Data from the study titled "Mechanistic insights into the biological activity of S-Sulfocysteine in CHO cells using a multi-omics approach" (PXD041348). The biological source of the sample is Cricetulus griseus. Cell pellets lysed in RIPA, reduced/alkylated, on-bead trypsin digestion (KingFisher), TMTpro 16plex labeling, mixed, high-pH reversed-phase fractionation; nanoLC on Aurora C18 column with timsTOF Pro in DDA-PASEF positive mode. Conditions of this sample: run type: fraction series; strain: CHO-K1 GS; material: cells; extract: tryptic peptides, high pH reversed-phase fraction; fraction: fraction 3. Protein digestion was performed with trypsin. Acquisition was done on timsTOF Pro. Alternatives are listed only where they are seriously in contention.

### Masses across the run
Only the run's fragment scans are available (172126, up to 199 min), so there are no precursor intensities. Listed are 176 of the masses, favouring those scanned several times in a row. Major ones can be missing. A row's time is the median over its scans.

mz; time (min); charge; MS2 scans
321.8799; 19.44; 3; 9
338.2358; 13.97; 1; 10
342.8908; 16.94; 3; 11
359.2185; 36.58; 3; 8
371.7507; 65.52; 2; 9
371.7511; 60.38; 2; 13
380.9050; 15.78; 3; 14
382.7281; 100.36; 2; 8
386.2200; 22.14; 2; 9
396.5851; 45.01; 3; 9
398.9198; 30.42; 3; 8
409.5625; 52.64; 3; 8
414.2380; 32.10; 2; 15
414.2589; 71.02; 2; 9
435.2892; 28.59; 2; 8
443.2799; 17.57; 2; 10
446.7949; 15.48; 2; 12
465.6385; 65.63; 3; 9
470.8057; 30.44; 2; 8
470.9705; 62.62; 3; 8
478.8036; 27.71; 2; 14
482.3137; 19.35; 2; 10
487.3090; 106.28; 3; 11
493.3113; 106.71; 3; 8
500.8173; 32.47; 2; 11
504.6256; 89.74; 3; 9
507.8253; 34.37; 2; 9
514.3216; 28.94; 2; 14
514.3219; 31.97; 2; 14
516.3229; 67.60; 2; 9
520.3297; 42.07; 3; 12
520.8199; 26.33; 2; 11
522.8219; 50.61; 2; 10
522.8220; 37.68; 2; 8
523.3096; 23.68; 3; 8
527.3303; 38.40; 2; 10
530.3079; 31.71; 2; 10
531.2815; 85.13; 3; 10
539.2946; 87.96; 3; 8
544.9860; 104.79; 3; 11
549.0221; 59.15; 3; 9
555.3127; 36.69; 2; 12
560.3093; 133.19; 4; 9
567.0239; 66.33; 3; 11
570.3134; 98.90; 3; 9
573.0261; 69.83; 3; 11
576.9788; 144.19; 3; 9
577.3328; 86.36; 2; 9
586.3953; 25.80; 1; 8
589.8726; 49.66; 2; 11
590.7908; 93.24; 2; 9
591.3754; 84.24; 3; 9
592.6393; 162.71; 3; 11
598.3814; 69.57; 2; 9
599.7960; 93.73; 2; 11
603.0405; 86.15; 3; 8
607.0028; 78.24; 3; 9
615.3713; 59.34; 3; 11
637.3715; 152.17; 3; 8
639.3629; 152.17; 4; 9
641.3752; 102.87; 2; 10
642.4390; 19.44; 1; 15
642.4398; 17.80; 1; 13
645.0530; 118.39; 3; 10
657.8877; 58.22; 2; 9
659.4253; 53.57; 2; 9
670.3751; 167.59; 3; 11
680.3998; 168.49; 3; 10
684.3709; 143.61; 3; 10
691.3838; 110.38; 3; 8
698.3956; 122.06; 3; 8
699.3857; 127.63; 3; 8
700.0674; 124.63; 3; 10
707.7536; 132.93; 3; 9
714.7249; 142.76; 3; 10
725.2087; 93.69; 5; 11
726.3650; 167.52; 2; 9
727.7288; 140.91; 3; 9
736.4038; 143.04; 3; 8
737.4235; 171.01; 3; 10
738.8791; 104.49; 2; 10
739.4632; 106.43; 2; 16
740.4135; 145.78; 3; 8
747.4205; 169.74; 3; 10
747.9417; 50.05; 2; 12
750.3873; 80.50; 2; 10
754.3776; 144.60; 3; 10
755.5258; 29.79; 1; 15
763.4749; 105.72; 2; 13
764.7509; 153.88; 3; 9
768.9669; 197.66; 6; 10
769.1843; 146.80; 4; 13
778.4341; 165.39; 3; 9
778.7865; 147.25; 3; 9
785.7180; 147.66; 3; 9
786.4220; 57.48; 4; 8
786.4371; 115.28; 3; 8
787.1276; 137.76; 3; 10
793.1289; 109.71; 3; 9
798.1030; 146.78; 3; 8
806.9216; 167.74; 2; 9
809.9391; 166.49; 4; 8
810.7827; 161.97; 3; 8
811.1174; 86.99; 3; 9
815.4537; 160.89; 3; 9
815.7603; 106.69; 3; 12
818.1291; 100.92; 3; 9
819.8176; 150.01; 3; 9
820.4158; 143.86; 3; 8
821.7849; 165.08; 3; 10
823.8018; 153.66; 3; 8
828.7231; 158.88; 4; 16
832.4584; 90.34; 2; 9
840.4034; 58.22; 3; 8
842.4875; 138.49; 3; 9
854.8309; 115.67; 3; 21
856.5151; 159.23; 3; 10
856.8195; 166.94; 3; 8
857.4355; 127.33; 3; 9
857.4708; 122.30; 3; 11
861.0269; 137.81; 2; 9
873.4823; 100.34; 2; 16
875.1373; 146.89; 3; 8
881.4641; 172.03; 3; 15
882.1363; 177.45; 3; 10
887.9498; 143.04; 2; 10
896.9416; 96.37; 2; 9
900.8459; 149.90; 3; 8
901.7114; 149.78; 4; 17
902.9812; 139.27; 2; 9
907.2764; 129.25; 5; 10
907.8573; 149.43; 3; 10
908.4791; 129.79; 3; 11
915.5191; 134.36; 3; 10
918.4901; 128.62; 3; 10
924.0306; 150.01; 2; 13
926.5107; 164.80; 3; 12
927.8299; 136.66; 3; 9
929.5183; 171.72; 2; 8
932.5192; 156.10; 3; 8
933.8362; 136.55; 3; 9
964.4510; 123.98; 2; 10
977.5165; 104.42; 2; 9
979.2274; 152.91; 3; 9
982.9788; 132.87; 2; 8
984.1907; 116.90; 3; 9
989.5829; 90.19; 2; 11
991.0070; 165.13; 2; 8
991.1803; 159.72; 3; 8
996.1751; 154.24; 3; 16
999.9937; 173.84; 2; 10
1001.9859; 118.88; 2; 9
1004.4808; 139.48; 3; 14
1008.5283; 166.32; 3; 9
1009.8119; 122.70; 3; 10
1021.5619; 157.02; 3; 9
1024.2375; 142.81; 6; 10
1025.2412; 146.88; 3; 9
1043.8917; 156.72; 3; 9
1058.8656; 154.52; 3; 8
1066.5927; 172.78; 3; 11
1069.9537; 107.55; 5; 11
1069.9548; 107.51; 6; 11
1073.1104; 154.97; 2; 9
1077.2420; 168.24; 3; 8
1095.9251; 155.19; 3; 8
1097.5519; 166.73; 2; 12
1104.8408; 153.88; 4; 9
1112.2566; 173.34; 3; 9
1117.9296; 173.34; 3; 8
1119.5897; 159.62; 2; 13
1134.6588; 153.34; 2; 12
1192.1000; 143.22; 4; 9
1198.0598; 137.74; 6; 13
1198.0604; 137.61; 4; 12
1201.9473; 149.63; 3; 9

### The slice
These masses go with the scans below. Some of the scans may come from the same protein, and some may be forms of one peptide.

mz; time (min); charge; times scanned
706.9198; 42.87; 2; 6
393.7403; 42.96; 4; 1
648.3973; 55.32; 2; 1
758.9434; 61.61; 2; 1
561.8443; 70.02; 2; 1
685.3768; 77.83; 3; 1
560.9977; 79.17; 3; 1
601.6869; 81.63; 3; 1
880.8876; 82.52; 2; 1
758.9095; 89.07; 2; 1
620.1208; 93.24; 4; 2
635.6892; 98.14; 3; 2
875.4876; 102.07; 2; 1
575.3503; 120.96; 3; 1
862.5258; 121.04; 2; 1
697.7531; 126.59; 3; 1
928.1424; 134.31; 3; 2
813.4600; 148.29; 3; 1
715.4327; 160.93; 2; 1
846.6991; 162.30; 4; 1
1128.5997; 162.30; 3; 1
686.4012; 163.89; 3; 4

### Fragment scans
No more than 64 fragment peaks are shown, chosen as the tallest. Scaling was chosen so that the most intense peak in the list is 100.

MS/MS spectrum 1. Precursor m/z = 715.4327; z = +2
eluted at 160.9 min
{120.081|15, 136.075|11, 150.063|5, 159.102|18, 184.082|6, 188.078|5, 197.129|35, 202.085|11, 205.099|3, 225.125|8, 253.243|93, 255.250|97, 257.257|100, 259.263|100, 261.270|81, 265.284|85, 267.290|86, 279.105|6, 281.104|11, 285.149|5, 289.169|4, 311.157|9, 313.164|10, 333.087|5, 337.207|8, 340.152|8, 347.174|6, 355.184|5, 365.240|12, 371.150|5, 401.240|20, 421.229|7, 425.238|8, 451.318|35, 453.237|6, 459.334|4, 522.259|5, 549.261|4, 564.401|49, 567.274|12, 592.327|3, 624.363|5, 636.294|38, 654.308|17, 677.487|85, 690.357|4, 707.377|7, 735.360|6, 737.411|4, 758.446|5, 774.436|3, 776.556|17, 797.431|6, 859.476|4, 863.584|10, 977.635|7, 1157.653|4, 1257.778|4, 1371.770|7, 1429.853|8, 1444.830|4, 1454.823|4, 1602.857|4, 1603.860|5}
Interpretation: [TMTpro]-DM[Oxidation]SVLLK[TMTpro]
Estimated confidence: confident
Peaks accounted for: 451.318 y1+ | 564.401 y2+ | 677.487 y3+ | 776.556 y4+ | 863.584 y5+ | 567.274 b2+ | 654.308 b3+ | 549.261 b2-H2O+ | 636.294 b3-H2O+ | 735.360 b4-H2O+ | 1429.853 parent+

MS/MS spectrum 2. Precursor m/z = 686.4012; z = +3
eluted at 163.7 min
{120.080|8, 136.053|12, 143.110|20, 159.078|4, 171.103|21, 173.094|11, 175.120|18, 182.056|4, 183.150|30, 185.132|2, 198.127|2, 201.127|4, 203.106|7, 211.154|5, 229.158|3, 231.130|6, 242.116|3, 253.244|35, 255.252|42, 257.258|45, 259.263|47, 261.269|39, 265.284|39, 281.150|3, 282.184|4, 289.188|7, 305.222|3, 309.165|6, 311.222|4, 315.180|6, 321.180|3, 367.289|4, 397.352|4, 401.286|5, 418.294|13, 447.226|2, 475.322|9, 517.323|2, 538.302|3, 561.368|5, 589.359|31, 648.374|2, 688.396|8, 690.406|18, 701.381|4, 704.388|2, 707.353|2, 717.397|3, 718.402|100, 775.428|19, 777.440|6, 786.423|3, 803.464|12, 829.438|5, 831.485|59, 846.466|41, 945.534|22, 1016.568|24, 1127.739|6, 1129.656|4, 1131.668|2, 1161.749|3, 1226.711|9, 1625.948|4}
Interpretation: [TMTpro]-LGNELPLAVASTADLIR
Estimated confidence: confident
Peaks accounted for: 175.120 y1+ | 401.286 y3+ | 688.396 y6+ | 775.428 y7+ | 846.466 y8+ | 945.534 y9+ | 1016.568 y10+ | 1129.656 y11+ | 1226.711 y12+ | 418.294 b1+ | 475.322 b2+ | 589.359 b3+ | 718.402 b4+ | 831.485 b5+ | 829.438 y8-NH3+ | 701.381 b4-NH3+ | 561.368 a3+ | 690.406 a4+

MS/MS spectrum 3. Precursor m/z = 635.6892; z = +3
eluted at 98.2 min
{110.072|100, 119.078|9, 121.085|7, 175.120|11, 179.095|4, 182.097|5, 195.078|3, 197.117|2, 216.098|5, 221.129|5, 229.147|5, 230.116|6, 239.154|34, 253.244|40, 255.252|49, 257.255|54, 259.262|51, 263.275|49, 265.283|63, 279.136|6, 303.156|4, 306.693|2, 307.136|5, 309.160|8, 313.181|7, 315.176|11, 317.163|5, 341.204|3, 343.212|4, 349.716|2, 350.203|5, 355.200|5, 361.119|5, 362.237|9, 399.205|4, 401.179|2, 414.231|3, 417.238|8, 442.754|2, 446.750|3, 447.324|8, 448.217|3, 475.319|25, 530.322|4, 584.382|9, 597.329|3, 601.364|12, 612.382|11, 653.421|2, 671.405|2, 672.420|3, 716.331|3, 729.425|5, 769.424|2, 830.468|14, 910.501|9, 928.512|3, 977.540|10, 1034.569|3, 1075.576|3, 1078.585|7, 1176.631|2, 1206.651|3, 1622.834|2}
Interpretation: [TMTpro]-GLHSQTFTQALLER
Estimated confidence: confident
Peaks accounted for: 175.120 y1+ | 417.238 y3+ | 530.322 y4+ | 601.364 y5+ | 729.425 y6+ | 830.468 y7+ | 977.540 y8+ | 1078.585 y9+ | 1206.651 y10+ | 362.237 b1+ | 475.319 b2+ | 612.382 b3+ | 306.693 b3++ | 350.203 b4++ | 414.231 b5++ | 928.512 b6+ | 1075.576 b7+ | 1176.631 b8+ | 341.204 b4-H2O++ | 910.501 b6-H2O+ | 447.324 a2+ | 584.382 a3+ | 448.217 internal-FTQA | 110.072 imm(H)

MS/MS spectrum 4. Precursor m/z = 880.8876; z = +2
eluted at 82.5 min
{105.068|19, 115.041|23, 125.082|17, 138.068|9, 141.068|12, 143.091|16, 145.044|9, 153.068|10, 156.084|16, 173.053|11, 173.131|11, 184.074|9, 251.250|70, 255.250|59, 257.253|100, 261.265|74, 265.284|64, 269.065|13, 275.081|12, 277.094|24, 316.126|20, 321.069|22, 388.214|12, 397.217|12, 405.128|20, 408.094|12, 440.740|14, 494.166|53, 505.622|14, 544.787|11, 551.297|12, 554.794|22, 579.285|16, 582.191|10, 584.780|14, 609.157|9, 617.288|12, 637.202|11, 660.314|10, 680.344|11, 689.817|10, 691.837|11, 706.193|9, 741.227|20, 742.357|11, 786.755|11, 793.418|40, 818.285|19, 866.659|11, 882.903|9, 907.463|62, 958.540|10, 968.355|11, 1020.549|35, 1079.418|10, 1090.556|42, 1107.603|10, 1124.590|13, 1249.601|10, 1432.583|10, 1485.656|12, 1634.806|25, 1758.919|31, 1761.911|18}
Interpretation: [TMTpro]-NC[Carbamidomethyl]TLNLSC[Carbamidomethyl]C[Carbamidomethyl]GGSN
Estimated confidence: confident
Peaks accounted for: 494.166 y5+ | 741.227 y7+ | 968.355 y9+ | 579.285 b2+ | 793.418 b4+ | 907.463 b5+ | 1020.549 b6+ | 316.126 y4-H2O+ | 1090.556 b7-NH3+ | 1249.601 b8-H2O+ | 551.297 a2+ | 275.081 internal-C[Carbamidomethyl]GG

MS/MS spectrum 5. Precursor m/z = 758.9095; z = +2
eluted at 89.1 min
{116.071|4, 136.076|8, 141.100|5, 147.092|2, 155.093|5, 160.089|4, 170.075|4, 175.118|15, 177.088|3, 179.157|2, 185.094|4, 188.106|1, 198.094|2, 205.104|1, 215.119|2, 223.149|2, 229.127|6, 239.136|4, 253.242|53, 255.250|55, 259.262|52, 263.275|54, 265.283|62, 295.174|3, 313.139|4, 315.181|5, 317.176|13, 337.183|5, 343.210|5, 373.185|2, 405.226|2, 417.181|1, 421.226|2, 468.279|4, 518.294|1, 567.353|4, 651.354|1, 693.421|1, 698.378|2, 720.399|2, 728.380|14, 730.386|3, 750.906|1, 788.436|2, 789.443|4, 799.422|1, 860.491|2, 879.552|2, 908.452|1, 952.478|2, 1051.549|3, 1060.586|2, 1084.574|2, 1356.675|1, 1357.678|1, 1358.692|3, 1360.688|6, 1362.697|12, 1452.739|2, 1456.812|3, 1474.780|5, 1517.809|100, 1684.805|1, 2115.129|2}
Interpretation: [TMTpro]-NGVVDAWAGPAR
Estimated confidence: probable
Peaks accounted for: 175.118 y1+ | 343.210 y3+ | 728.380 y7+ | 789.443 b5+ | 860.491 b6+ | 229.127 y2-NH3+

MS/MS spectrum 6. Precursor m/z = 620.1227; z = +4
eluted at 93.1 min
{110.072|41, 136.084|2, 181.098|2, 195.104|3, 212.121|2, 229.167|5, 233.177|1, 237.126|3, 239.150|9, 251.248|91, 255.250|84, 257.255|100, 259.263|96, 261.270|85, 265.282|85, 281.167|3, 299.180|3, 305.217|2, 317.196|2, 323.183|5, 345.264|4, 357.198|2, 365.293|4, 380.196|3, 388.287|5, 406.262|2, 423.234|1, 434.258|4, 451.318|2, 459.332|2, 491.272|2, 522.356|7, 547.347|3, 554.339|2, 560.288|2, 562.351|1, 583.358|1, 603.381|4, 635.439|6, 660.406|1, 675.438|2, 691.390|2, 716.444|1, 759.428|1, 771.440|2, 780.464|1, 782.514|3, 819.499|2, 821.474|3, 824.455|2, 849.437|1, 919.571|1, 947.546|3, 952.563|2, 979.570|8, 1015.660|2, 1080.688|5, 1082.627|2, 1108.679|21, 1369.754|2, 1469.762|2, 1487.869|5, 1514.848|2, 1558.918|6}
Interpretation: [TMTpro]-ELK[TMTpro]EPPQGAHFLAK[TMTpro]
Estimated confidence: probable
Peaks accounted for: 451.318 y1+ | 522.356 y2+ | 635.439 y3+ | 782.514 y4+ | 919.571 y5+ | 434.258 b1+ | 547.347 b2+ | 1108.679 b4+ | 603.381 b5++ | 1487.869 b8+ | 1558.918 b9+ | 771.440 b9-NH3++ | 406.262 a1+ | 1080.688 a4+ | 110.072 imm(H) | 305.217 whole tag

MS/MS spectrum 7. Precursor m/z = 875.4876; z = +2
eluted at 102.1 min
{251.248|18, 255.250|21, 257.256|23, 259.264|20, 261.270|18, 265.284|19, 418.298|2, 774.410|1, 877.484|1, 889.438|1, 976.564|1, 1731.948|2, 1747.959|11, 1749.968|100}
Interpretation: [TMTpro]-LTGTAIDC[Carbamidomethyl]YK[TMTpro]
Estimated confidence: probable
Peaks accounted for: 774.410 y3+ | 889.438 y4+ | 418.298 b1+ | 976.564 b7+ | 1749.968 parent+

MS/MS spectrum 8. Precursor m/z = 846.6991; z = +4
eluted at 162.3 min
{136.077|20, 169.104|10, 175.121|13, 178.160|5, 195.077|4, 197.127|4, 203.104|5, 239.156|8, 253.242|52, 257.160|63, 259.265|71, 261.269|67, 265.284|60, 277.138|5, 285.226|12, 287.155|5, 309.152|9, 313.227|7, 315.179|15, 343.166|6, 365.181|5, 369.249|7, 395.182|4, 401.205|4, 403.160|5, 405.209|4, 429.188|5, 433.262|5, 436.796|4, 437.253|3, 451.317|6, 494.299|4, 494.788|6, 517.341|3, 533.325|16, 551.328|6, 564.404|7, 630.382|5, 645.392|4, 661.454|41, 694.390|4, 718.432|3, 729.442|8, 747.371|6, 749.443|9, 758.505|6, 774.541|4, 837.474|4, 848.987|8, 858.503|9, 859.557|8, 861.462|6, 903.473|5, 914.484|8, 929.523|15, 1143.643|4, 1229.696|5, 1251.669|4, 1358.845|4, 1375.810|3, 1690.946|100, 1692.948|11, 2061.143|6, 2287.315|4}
Interpretation: [TMTpro]-EVPVEAVDASGC[Carbamidomethyl]AINYQGMSNLLPLK[TMTpro]
Estimated confidence: probable
Peaks accounted for: 451.317 y1+ | 564.404 y2+ | 661.454 y3+ | 774.541 y4+ | 533.325 b2+ | 630.382 b3+ | 729.442 b4+ | 858.503 b5+ | 929.523 b6+ | 1143.643 b8+ | 694.390 y10-NH3++ | 136.077 imm(Y)

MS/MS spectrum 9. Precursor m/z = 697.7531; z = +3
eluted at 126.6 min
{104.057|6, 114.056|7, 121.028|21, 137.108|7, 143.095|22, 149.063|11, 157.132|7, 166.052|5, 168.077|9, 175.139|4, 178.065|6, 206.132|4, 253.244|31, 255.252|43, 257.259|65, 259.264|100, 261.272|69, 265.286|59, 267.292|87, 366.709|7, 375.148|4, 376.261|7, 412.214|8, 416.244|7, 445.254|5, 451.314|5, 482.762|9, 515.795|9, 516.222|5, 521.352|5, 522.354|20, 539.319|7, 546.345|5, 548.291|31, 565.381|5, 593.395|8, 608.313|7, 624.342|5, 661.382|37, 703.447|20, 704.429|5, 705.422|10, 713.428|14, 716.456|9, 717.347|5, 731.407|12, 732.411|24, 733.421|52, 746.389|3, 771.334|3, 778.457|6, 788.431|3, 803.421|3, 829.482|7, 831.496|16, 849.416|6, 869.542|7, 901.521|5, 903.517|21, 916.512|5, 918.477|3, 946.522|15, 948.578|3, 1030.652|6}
Interpretation: [TMTpro]-GDALAVAQLAGVQAAK[TMTpro]
Estimated confidence: probable
Peaks accounted for: 451.314 y1+ | 522.354 y2+ | 593.395 y3+ | 948.578 y7+ | 548.291 b3+ | 661.382 b4+ | 732.411 b5+ | 831.496 b6+ | 704.429 y4-NH3+

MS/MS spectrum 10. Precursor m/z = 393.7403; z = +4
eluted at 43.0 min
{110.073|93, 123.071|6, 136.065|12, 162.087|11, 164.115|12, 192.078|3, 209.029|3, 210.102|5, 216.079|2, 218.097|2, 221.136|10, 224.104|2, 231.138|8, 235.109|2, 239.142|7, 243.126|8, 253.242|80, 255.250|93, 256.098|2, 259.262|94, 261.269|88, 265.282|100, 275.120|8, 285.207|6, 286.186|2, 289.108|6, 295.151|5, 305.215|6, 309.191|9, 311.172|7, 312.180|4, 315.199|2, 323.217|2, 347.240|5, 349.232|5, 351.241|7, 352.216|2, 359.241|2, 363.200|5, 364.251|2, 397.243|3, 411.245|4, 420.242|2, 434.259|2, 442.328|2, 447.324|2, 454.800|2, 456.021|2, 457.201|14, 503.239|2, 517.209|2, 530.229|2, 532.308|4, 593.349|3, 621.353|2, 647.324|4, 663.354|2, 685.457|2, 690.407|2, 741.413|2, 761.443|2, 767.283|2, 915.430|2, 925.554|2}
Interpretation: no confident match

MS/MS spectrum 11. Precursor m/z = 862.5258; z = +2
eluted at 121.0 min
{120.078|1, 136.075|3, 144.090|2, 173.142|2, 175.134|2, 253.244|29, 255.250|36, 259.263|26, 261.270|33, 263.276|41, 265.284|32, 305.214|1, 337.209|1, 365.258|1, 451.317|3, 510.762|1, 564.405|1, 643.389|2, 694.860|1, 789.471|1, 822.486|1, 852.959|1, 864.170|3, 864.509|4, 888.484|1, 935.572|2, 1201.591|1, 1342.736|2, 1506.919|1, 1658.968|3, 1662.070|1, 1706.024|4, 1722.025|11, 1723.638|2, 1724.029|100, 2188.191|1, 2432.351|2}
Interpretation: [TMTpro]-QGSLVLEELK[TMTpro]
Estimated confidence: probable
Peaks accounted for: 451.317 y1+ | 564.405 y2+ | 822.486 y4+ | 935.572 y5+ | 789.471 b5+ | 1724.029 parent+ | 305.214 whole tag

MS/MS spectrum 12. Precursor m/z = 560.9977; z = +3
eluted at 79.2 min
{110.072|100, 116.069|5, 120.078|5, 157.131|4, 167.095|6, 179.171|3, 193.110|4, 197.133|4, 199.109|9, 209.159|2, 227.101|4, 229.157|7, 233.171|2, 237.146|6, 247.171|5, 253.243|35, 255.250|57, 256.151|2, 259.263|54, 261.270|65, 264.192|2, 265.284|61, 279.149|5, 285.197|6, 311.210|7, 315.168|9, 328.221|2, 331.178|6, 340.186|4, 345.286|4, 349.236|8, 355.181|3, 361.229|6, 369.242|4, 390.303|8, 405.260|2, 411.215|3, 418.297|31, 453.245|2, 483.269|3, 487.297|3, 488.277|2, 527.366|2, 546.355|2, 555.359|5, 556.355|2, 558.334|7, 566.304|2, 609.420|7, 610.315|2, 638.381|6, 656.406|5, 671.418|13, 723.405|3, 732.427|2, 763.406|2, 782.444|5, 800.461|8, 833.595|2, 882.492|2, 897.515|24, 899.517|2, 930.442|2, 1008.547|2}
Interpretation: [TMTpro]-LHTQPELAAQLR
Estimated confidence: confident
Peaks accounted for: 487.297 y4+ | 558.334 y5+ | 671.418 y6+ | 800.461 y7+ | 897.515 y8+ | 418.297 b1+ | 555.359 b2+ | 656.406 b3+ | 782.444 y7-H2O+ | 1008.547 y9-NH3+ | 390.303 a1+ | 527.366 a2+ | 340.186 internal-PEL | 610.315 internal-PELAAQ | 110.072 imm(H)

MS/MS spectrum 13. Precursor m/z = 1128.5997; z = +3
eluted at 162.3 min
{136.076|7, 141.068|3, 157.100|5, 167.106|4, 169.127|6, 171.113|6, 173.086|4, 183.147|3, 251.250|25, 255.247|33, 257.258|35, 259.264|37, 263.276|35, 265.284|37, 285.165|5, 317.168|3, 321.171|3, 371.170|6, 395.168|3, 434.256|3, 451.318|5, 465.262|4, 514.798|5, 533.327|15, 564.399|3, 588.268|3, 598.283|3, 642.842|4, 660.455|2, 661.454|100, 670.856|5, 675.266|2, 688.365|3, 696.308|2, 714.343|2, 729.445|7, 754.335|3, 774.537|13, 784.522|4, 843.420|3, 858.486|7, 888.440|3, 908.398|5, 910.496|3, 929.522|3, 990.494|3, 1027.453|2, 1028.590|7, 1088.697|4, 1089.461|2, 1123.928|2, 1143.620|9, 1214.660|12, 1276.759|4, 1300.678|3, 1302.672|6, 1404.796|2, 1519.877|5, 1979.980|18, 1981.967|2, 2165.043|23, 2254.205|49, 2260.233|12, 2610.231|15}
Same neutral mass as scan 8, at another charge and at about the same time. Recurring here: scan 8's b4+, b5+, b6+, b8+, y1+, y2+, y3+ and y4+.
Interpretation: [TMTpro]-EVPVEAVDASGC[Carbamidomethyl]AINYQGMSNLLPLK[TMTpro]
Estimated confidence: confident
Peaks accounted for: 451.318 y1+ | 564.399 y2+ | 661.454 y3+ | 774.537 y4+ | 1088.697 y7+ | 1276.759 y9+ | 434.256 b1+ | 533.327 b2+ | 729.445 b4+ | 858.486 b5+ | 929.522 b6+ | 1028.590 b7+ | 1143.620 b8+ | 1214.660 b9+ | 1979.980 b16+ | 2165.043 b18+ | 2610.231 b22+ | 136.076 imm(Y)

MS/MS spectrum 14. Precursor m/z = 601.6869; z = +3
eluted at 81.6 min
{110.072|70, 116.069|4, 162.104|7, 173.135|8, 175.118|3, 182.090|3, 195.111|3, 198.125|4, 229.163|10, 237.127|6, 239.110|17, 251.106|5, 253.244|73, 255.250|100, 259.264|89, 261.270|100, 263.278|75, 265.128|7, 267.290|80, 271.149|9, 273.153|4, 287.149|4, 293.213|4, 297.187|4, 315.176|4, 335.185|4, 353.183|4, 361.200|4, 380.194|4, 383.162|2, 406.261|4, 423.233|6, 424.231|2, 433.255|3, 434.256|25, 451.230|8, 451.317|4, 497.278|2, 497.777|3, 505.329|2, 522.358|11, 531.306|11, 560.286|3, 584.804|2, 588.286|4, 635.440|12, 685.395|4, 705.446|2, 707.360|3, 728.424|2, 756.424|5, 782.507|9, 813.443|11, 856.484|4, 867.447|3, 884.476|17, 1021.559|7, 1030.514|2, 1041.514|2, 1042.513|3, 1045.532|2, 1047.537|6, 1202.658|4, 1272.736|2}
Against scan 6, the neutral mass is about 674.42 Da lighter. Recurring here: that scan's b1+, y1+, y2+, y3+ and y4+. Shifted by that mass: that scan's b8+ to 813.443 (b5+ here), b9+ to 884.476 (b6+ here).
Interpretation: [TMTpro]-EPPQGAHFLAK[TMTpro]
Estimated confidence: confident
Peaks accounted for: 451.317 y1+ | 522.358 y2+ | 635.440 y3+ | 782.507 y4+ | 1272.736 y9+ | 685.395 y10++ | 434.256 b1+ | 531.306 b2+ | 756.424 b4+ | 813.443 b5+ | 884.476 b6+ | 584.804 b8++ | 505.329 y2-NH3+ | 867.447 b6-NH3+ | 406.261 a1+ | 728.424 a4+ | 856.484 a6+ | 380.194 internal-PPQG | 451.230 internal-PPQGA | 588.286 internal-PPQGAH | 110.072 imm(H)

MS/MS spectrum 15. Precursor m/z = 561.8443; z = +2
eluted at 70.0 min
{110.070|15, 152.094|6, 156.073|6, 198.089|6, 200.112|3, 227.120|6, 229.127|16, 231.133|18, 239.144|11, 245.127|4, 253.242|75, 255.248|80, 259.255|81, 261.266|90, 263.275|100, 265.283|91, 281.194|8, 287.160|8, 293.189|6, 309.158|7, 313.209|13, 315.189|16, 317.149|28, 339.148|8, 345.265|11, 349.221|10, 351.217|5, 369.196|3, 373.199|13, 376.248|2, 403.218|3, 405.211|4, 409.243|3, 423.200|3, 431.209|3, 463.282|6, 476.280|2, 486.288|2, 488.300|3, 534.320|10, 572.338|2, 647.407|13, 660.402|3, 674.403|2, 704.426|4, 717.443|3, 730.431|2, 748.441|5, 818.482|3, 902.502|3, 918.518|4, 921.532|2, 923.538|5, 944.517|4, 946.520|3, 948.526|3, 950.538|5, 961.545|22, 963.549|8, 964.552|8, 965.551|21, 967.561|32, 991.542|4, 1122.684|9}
Interpretation: [TMTpro]-TGALTLSR
Estimated confidence: probable
Peaks accounted for: 476.280 y4+ | 660.402 y6+ | 463.282 b2+ | 534.320 b3+ | 647.407 b4+ | 748.441 b5+ | 245.127 y2-NH3+ | 572.338 y5-NH3+ | 730.431 b5-H2O+ | 1122.684 parent+

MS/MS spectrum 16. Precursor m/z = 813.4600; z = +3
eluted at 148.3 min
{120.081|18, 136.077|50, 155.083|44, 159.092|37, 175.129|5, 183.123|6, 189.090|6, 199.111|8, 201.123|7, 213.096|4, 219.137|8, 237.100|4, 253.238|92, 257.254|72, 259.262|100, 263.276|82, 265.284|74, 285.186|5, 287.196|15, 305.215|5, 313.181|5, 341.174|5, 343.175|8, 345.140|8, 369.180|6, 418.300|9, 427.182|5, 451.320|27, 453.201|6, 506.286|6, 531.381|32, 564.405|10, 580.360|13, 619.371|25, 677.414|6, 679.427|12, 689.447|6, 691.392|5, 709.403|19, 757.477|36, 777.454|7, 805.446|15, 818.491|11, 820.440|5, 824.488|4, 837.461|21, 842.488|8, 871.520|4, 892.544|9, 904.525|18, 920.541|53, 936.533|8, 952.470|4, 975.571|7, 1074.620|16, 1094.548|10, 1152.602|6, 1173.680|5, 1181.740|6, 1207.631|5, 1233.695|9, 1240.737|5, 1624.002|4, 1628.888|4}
Interpretation: [TMTpro]-LLPEYPGVLSEVQEEK[TMTpro]
Estimated confidence: confident
Peaks accounted for: 451.320 y1+ | 580.360 y2+ | 709.403 y3+ | 837.461 y4+ | 936.533 y5+ | 1152.602 y7+ | 418.300 b1+ | 531.381 b2+ | 757.477 b4+ | 920.541 b5+ | 1074.620 b7+ | 1173.680 b8+ | 691.392 y3-H2O+ | 820.440 y4-NH3+ | 892.544 a5+ | 136.077 imm(Y) | 305.215 whole tag
Looks chimeric with: [TMTpro]-SNIWVAGDAAC[Carbamidomethyl]FYDIK[TMTpro], charge 3, m/z 813.43; its peaks: 506.286 b2+ | 564.405 y2+ | 619.371 b3+ | 679.427 y3+ | 805.446 b4+ | 842.488 y4+ | 904.525 b5+

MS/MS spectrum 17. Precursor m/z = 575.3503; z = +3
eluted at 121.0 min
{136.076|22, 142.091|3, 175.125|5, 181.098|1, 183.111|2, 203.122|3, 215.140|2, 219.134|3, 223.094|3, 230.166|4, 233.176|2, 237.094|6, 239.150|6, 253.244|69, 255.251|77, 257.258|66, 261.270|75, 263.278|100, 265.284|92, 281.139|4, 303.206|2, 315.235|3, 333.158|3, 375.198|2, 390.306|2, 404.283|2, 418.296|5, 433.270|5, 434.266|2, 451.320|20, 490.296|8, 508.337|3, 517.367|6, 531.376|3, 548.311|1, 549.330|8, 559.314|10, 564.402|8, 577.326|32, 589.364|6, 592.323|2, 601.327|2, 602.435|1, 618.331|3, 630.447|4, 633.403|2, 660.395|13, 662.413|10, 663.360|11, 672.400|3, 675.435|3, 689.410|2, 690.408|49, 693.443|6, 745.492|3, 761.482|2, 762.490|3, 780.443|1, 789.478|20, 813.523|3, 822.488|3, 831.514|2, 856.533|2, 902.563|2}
The same neutral mass as scan 11, at another charge and at about the same time. The peaks in common include scan 11's b5+, y1+, y2+ and y4+.
Interpretation: [TMTpro]-QGSLVLEELK[TMTpro]
Estimated confidence: confident
Peaks accounted for: 451.320 y1+ | 564.402 y2+ | 693.443 y3+ | 822.488 y4+ | 433.270 b1+ | 490.296 b2+ | 577.326 b3+ | 690.408 b4+ | 789.478 b5+ | 902.563 b6+ | 675.435 y3-H2O+ | 559.314 b3-H2O+ | 672.400 b4-H2O+ | 549.330 a3+ | 662.413 a4+ | 761.482 a5+

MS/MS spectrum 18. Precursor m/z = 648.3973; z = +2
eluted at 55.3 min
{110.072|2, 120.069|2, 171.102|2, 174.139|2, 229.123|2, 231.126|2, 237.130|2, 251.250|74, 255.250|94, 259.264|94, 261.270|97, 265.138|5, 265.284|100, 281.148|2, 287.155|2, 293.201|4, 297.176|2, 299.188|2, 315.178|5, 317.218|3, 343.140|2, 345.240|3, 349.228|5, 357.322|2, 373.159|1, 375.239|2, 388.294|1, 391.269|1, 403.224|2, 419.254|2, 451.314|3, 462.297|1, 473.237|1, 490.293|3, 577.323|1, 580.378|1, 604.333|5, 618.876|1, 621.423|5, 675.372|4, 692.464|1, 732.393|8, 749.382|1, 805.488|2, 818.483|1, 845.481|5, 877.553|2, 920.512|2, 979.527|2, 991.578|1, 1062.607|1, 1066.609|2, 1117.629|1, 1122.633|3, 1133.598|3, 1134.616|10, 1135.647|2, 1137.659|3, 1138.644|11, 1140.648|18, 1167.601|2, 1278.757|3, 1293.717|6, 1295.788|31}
Interpretation: [TMTpro]-NANAGIK[TMTpro]
Estimated confidence: probable
Peaks accounted for: 451.314 y1+ | 621.423 y3+ | 692.464 y4+ | 877.553 y6+ | 419.254 b1+ | 490.293 b2+ | 604.333 b3+ | 675.372 b4+ | 732.393 b5+ | 845.481 b6+ | 391.269 a1+ | 462.297 a2+ | 1295.788 parent+

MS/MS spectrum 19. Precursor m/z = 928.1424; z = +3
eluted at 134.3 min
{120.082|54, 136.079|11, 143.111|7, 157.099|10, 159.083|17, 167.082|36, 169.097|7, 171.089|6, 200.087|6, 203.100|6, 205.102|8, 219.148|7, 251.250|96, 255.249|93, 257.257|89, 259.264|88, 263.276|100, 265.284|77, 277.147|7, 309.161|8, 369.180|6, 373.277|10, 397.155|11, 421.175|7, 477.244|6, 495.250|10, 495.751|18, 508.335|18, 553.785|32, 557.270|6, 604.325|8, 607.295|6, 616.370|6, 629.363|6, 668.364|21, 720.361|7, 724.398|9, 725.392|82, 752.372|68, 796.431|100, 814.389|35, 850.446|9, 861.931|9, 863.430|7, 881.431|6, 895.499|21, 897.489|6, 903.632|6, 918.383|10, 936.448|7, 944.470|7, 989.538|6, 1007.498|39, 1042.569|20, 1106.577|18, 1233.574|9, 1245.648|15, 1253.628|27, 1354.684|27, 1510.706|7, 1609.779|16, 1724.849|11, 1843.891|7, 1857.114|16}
Interpretation: [TMTpro]-SGSSEPSAVFTGDTLFVAGC[Carbamidomethyl]GK[TMTpro]
Estimated confidence: confident
Peaks accounted for: 508.335 y2+ | 668.364 y3+ | 725.392 y4+ | 796.431 y5+ | 895.499 y6+ | 1042.569 y7+ | 752.372 b5+ | 936.448 b7+ | 1007.498 b8+ | 1106.577 b9+ | 1253.628 b10+ | 1354.684 b11+ | 1609.779 b14-H2O+ | 120.082 imm(F)

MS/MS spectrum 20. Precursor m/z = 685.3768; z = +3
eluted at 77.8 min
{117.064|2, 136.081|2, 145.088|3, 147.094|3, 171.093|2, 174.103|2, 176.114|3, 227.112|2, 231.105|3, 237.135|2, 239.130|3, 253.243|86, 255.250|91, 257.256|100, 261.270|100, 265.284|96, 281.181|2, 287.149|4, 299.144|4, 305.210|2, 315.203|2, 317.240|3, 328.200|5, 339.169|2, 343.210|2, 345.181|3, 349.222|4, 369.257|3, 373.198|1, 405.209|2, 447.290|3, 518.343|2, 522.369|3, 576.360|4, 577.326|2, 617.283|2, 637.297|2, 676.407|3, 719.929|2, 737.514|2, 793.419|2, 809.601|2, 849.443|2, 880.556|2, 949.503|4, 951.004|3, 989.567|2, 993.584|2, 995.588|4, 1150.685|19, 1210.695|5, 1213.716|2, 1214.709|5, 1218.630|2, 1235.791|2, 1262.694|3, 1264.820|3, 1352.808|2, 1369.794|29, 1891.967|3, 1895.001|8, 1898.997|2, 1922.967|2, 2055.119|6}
Interpretation: [TMTpro]-AAMVDVGGK[TMTpro]PDTER
Estimated confidence: probable
Peaks accounted for: 405.209 y3+ | 617.283 y5+ | 1262.694 y9+ | 447.290 b2+

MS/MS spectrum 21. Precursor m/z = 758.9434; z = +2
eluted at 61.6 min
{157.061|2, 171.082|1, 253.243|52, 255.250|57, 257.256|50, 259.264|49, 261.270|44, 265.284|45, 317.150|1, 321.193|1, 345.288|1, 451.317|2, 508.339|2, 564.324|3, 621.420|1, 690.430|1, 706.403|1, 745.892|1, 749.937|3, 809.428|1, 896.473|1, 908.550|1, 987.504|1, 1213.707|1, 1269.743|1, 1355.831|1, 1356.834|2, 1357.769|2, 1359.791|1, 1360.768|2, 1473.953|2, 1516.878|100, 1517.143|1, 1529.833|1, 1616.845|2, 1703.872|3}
Interpretation: [TMTpro]-TSAASSSIGK[TMTpro]
Estimated confidence: probable
Peaks accounted for: 451.317 y1+ | 508.339 y2+ | 621.420 y3+ | 564.324 b3+ | 809.428 b6+ | 749.937 parent-H2O++ | 1516.878 parent+

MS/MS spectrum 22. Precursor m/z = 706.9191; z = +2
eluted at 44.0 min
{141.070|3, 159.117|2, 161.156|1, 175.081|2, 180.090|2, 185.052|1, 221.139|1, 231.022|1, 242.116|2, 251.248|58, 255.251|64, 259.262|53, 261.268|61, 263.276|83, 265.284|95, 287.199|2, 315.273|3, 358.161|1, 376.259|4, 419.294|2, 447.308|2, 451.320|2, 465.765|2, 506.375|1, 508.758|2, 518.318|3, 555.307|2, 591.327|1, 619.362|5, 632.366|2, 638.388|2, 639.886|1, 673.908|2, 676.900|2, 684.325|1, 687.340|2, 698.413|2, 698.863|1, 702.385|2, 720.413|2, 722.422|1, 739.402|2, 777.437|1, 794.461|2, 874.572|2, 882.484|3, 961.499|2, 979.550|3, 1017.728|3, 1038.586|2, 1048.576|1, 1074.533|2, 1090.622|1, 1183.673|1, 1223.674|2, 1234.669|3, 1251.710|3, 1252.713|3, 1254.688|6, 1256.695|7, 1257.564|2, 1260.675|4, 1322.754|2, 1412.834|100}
Interpretation: [TMTpro]-AAATTGQGK[TMTpro]
Estimated confidence: probable
Peaks accounted for: 451.320 y1+ | 794.461 y5+ | 376.259 b1+ | 518.318 b3+ | 619.362 b4+ | 720.413 b5+ | 777.437 b6+ | 419.294 a2+ | 698.413 parent-NH3++

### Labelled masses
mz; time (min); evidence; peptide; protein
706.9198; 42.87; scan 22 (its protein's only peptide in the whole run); [TMTpro]-AAATTGQGK[TMTpro]; Znf516 (rests on one peptide)
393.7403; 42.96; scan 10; unknown; -
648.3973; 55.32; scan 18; [TMTpro]-NANAGIK[TMTpro]; Apbb1
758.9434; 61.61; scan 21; [TMTpro]-TSAASSSIGK[TMTpro]; LAS1-like (S. cerevisiae) (A0A8C2N2S0)
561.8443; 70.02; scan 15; [TMTpro]-TGALTLSR; Nicotinate-nucleotide pyrophosphorylase [carboxylating] (A0A061IGR9)
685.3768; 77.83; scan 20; [TMTpro]-AAMVDVGGK[TMTpro]PDTER; Mocs1
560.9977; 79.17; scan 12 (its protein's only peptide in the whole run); [TMTpro]-LHTQPELAAQLR; Vill (rests on one peptide)
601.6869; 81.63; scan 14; [TMTpro]-EPPQGAHFLAK[TMTpro]; DHFR
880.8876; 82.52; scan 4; [TMTpro]-NC[Carbamidomethyl]TLNLSC[Carbamidomethyl]C[Carbamidomethyl]GGSN; LAS1-like (S. cerevisiae) (A0A8C2N2S0)
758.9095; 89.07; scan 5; [TMTpro]-NGVVDAWAGPAR; Nicotinate-nucleotide pyrophosphorylase [carboxylating] (A0A061IGR9)
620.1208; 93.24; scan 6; [TMTpro]-ELK[TMTpro]EPPQGAHFLAK[TMTpro]; DHFR
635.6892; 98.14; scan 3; [TMTpro]-GLHSQTFTQALLER; LAS1-like (S. cerevisiae) (A0A8C2N2S0)
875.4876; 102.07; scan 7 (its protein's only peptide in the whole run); [TMTpro]-LTGTAIDC[Carbamidomethyl]YK[TMTpro]; Prpf38a (rests on one peptide)
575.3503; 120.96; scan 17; [TMTpro]-QGSLVLEELK[TMTpro]; Nicotinate-nucleotide pyrophosphorylase [carboxylating] (A0A061IGR9)
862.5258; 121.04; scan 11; [TMTpro]-QGSLVLEELK[TMTpro]; Nicotinate-nucleotide pyrophosphorylase [carboxylating] (A0A061IGR9)
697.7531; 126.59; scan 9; [TMTpro]-GDALAVAQLAGVQAAK[TMTpro]; Mocs1
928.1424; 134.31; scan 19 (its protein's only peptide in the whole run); [TMTpro]-SGSSEPSAVFTGDTLFVAGC[Carbamidomethyl]GK[TMTpro]; Hagh (rests on one peptide)
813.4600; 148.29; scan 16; [TMTpro]-LLPEYPGVLSEVQEEK[TMTpro]; DHFR
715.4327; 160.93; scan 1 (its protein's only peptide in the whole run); [TMTpro]-DM[Oxidation]SVLLK[TMTpro]; Uncharacterized protein (G3IIQ0) (rests on one peptide)
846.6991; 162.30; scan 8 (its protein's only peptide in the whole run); [TMTpro]-EVPVEAVDASGC[Carbamidomethyl]AINYQGMSNLLPLK[TMTpro]; Distal membrane-arm assembly complex protein 2 (A0A8C2QKA2) (rests on one peptide)
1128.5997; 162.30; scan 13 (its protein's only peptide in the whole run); [TMTpro]-EVPVEAVDASGC[Carbamidomethyl]AINYQGMSNLLPLK[TMTpro]; Distal membrane-arm assembly complex protein 2 (A0A8C2QKA2) (rests on one peptide)
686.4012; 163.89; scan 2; [TMTpro]-LGNELPLAVASTADLIR; LAS1-like (S. cerevisiae) (A0A8C2N2S0)

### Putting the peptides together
- Scans 2, 3, 4 and 21: 4 peptides of LAS1-like (S. cerevisiae) (A0A8C2N2S0). These scans cover residues 65-81, 372-385, 502-511 and 708-720 of its 753 residues.
- Scans 5, 11, 15 and 17: 3 peptides of Nicotinate-nucleotide pyrophosphorylase [carboxylating] (H671_3g9029, A0A061IGR9). These scans cover residues 273-280, 285-296 and 342-351 of its 662 residues.
- Scans 6, 14 and 16: 3 peptides of Dihydrofolate reductase (DHFR, Q2MH30). These scans cover residues 79-92 and 159-174 of its 187 residues.
- Scans 9 and 20: 2 peptides of Molybdenum cofactor biosynthesis protein 1 (Mocs1, A0A8C2MQC8). These scans cover residues 491-504 and 530-545 of its 636 residues.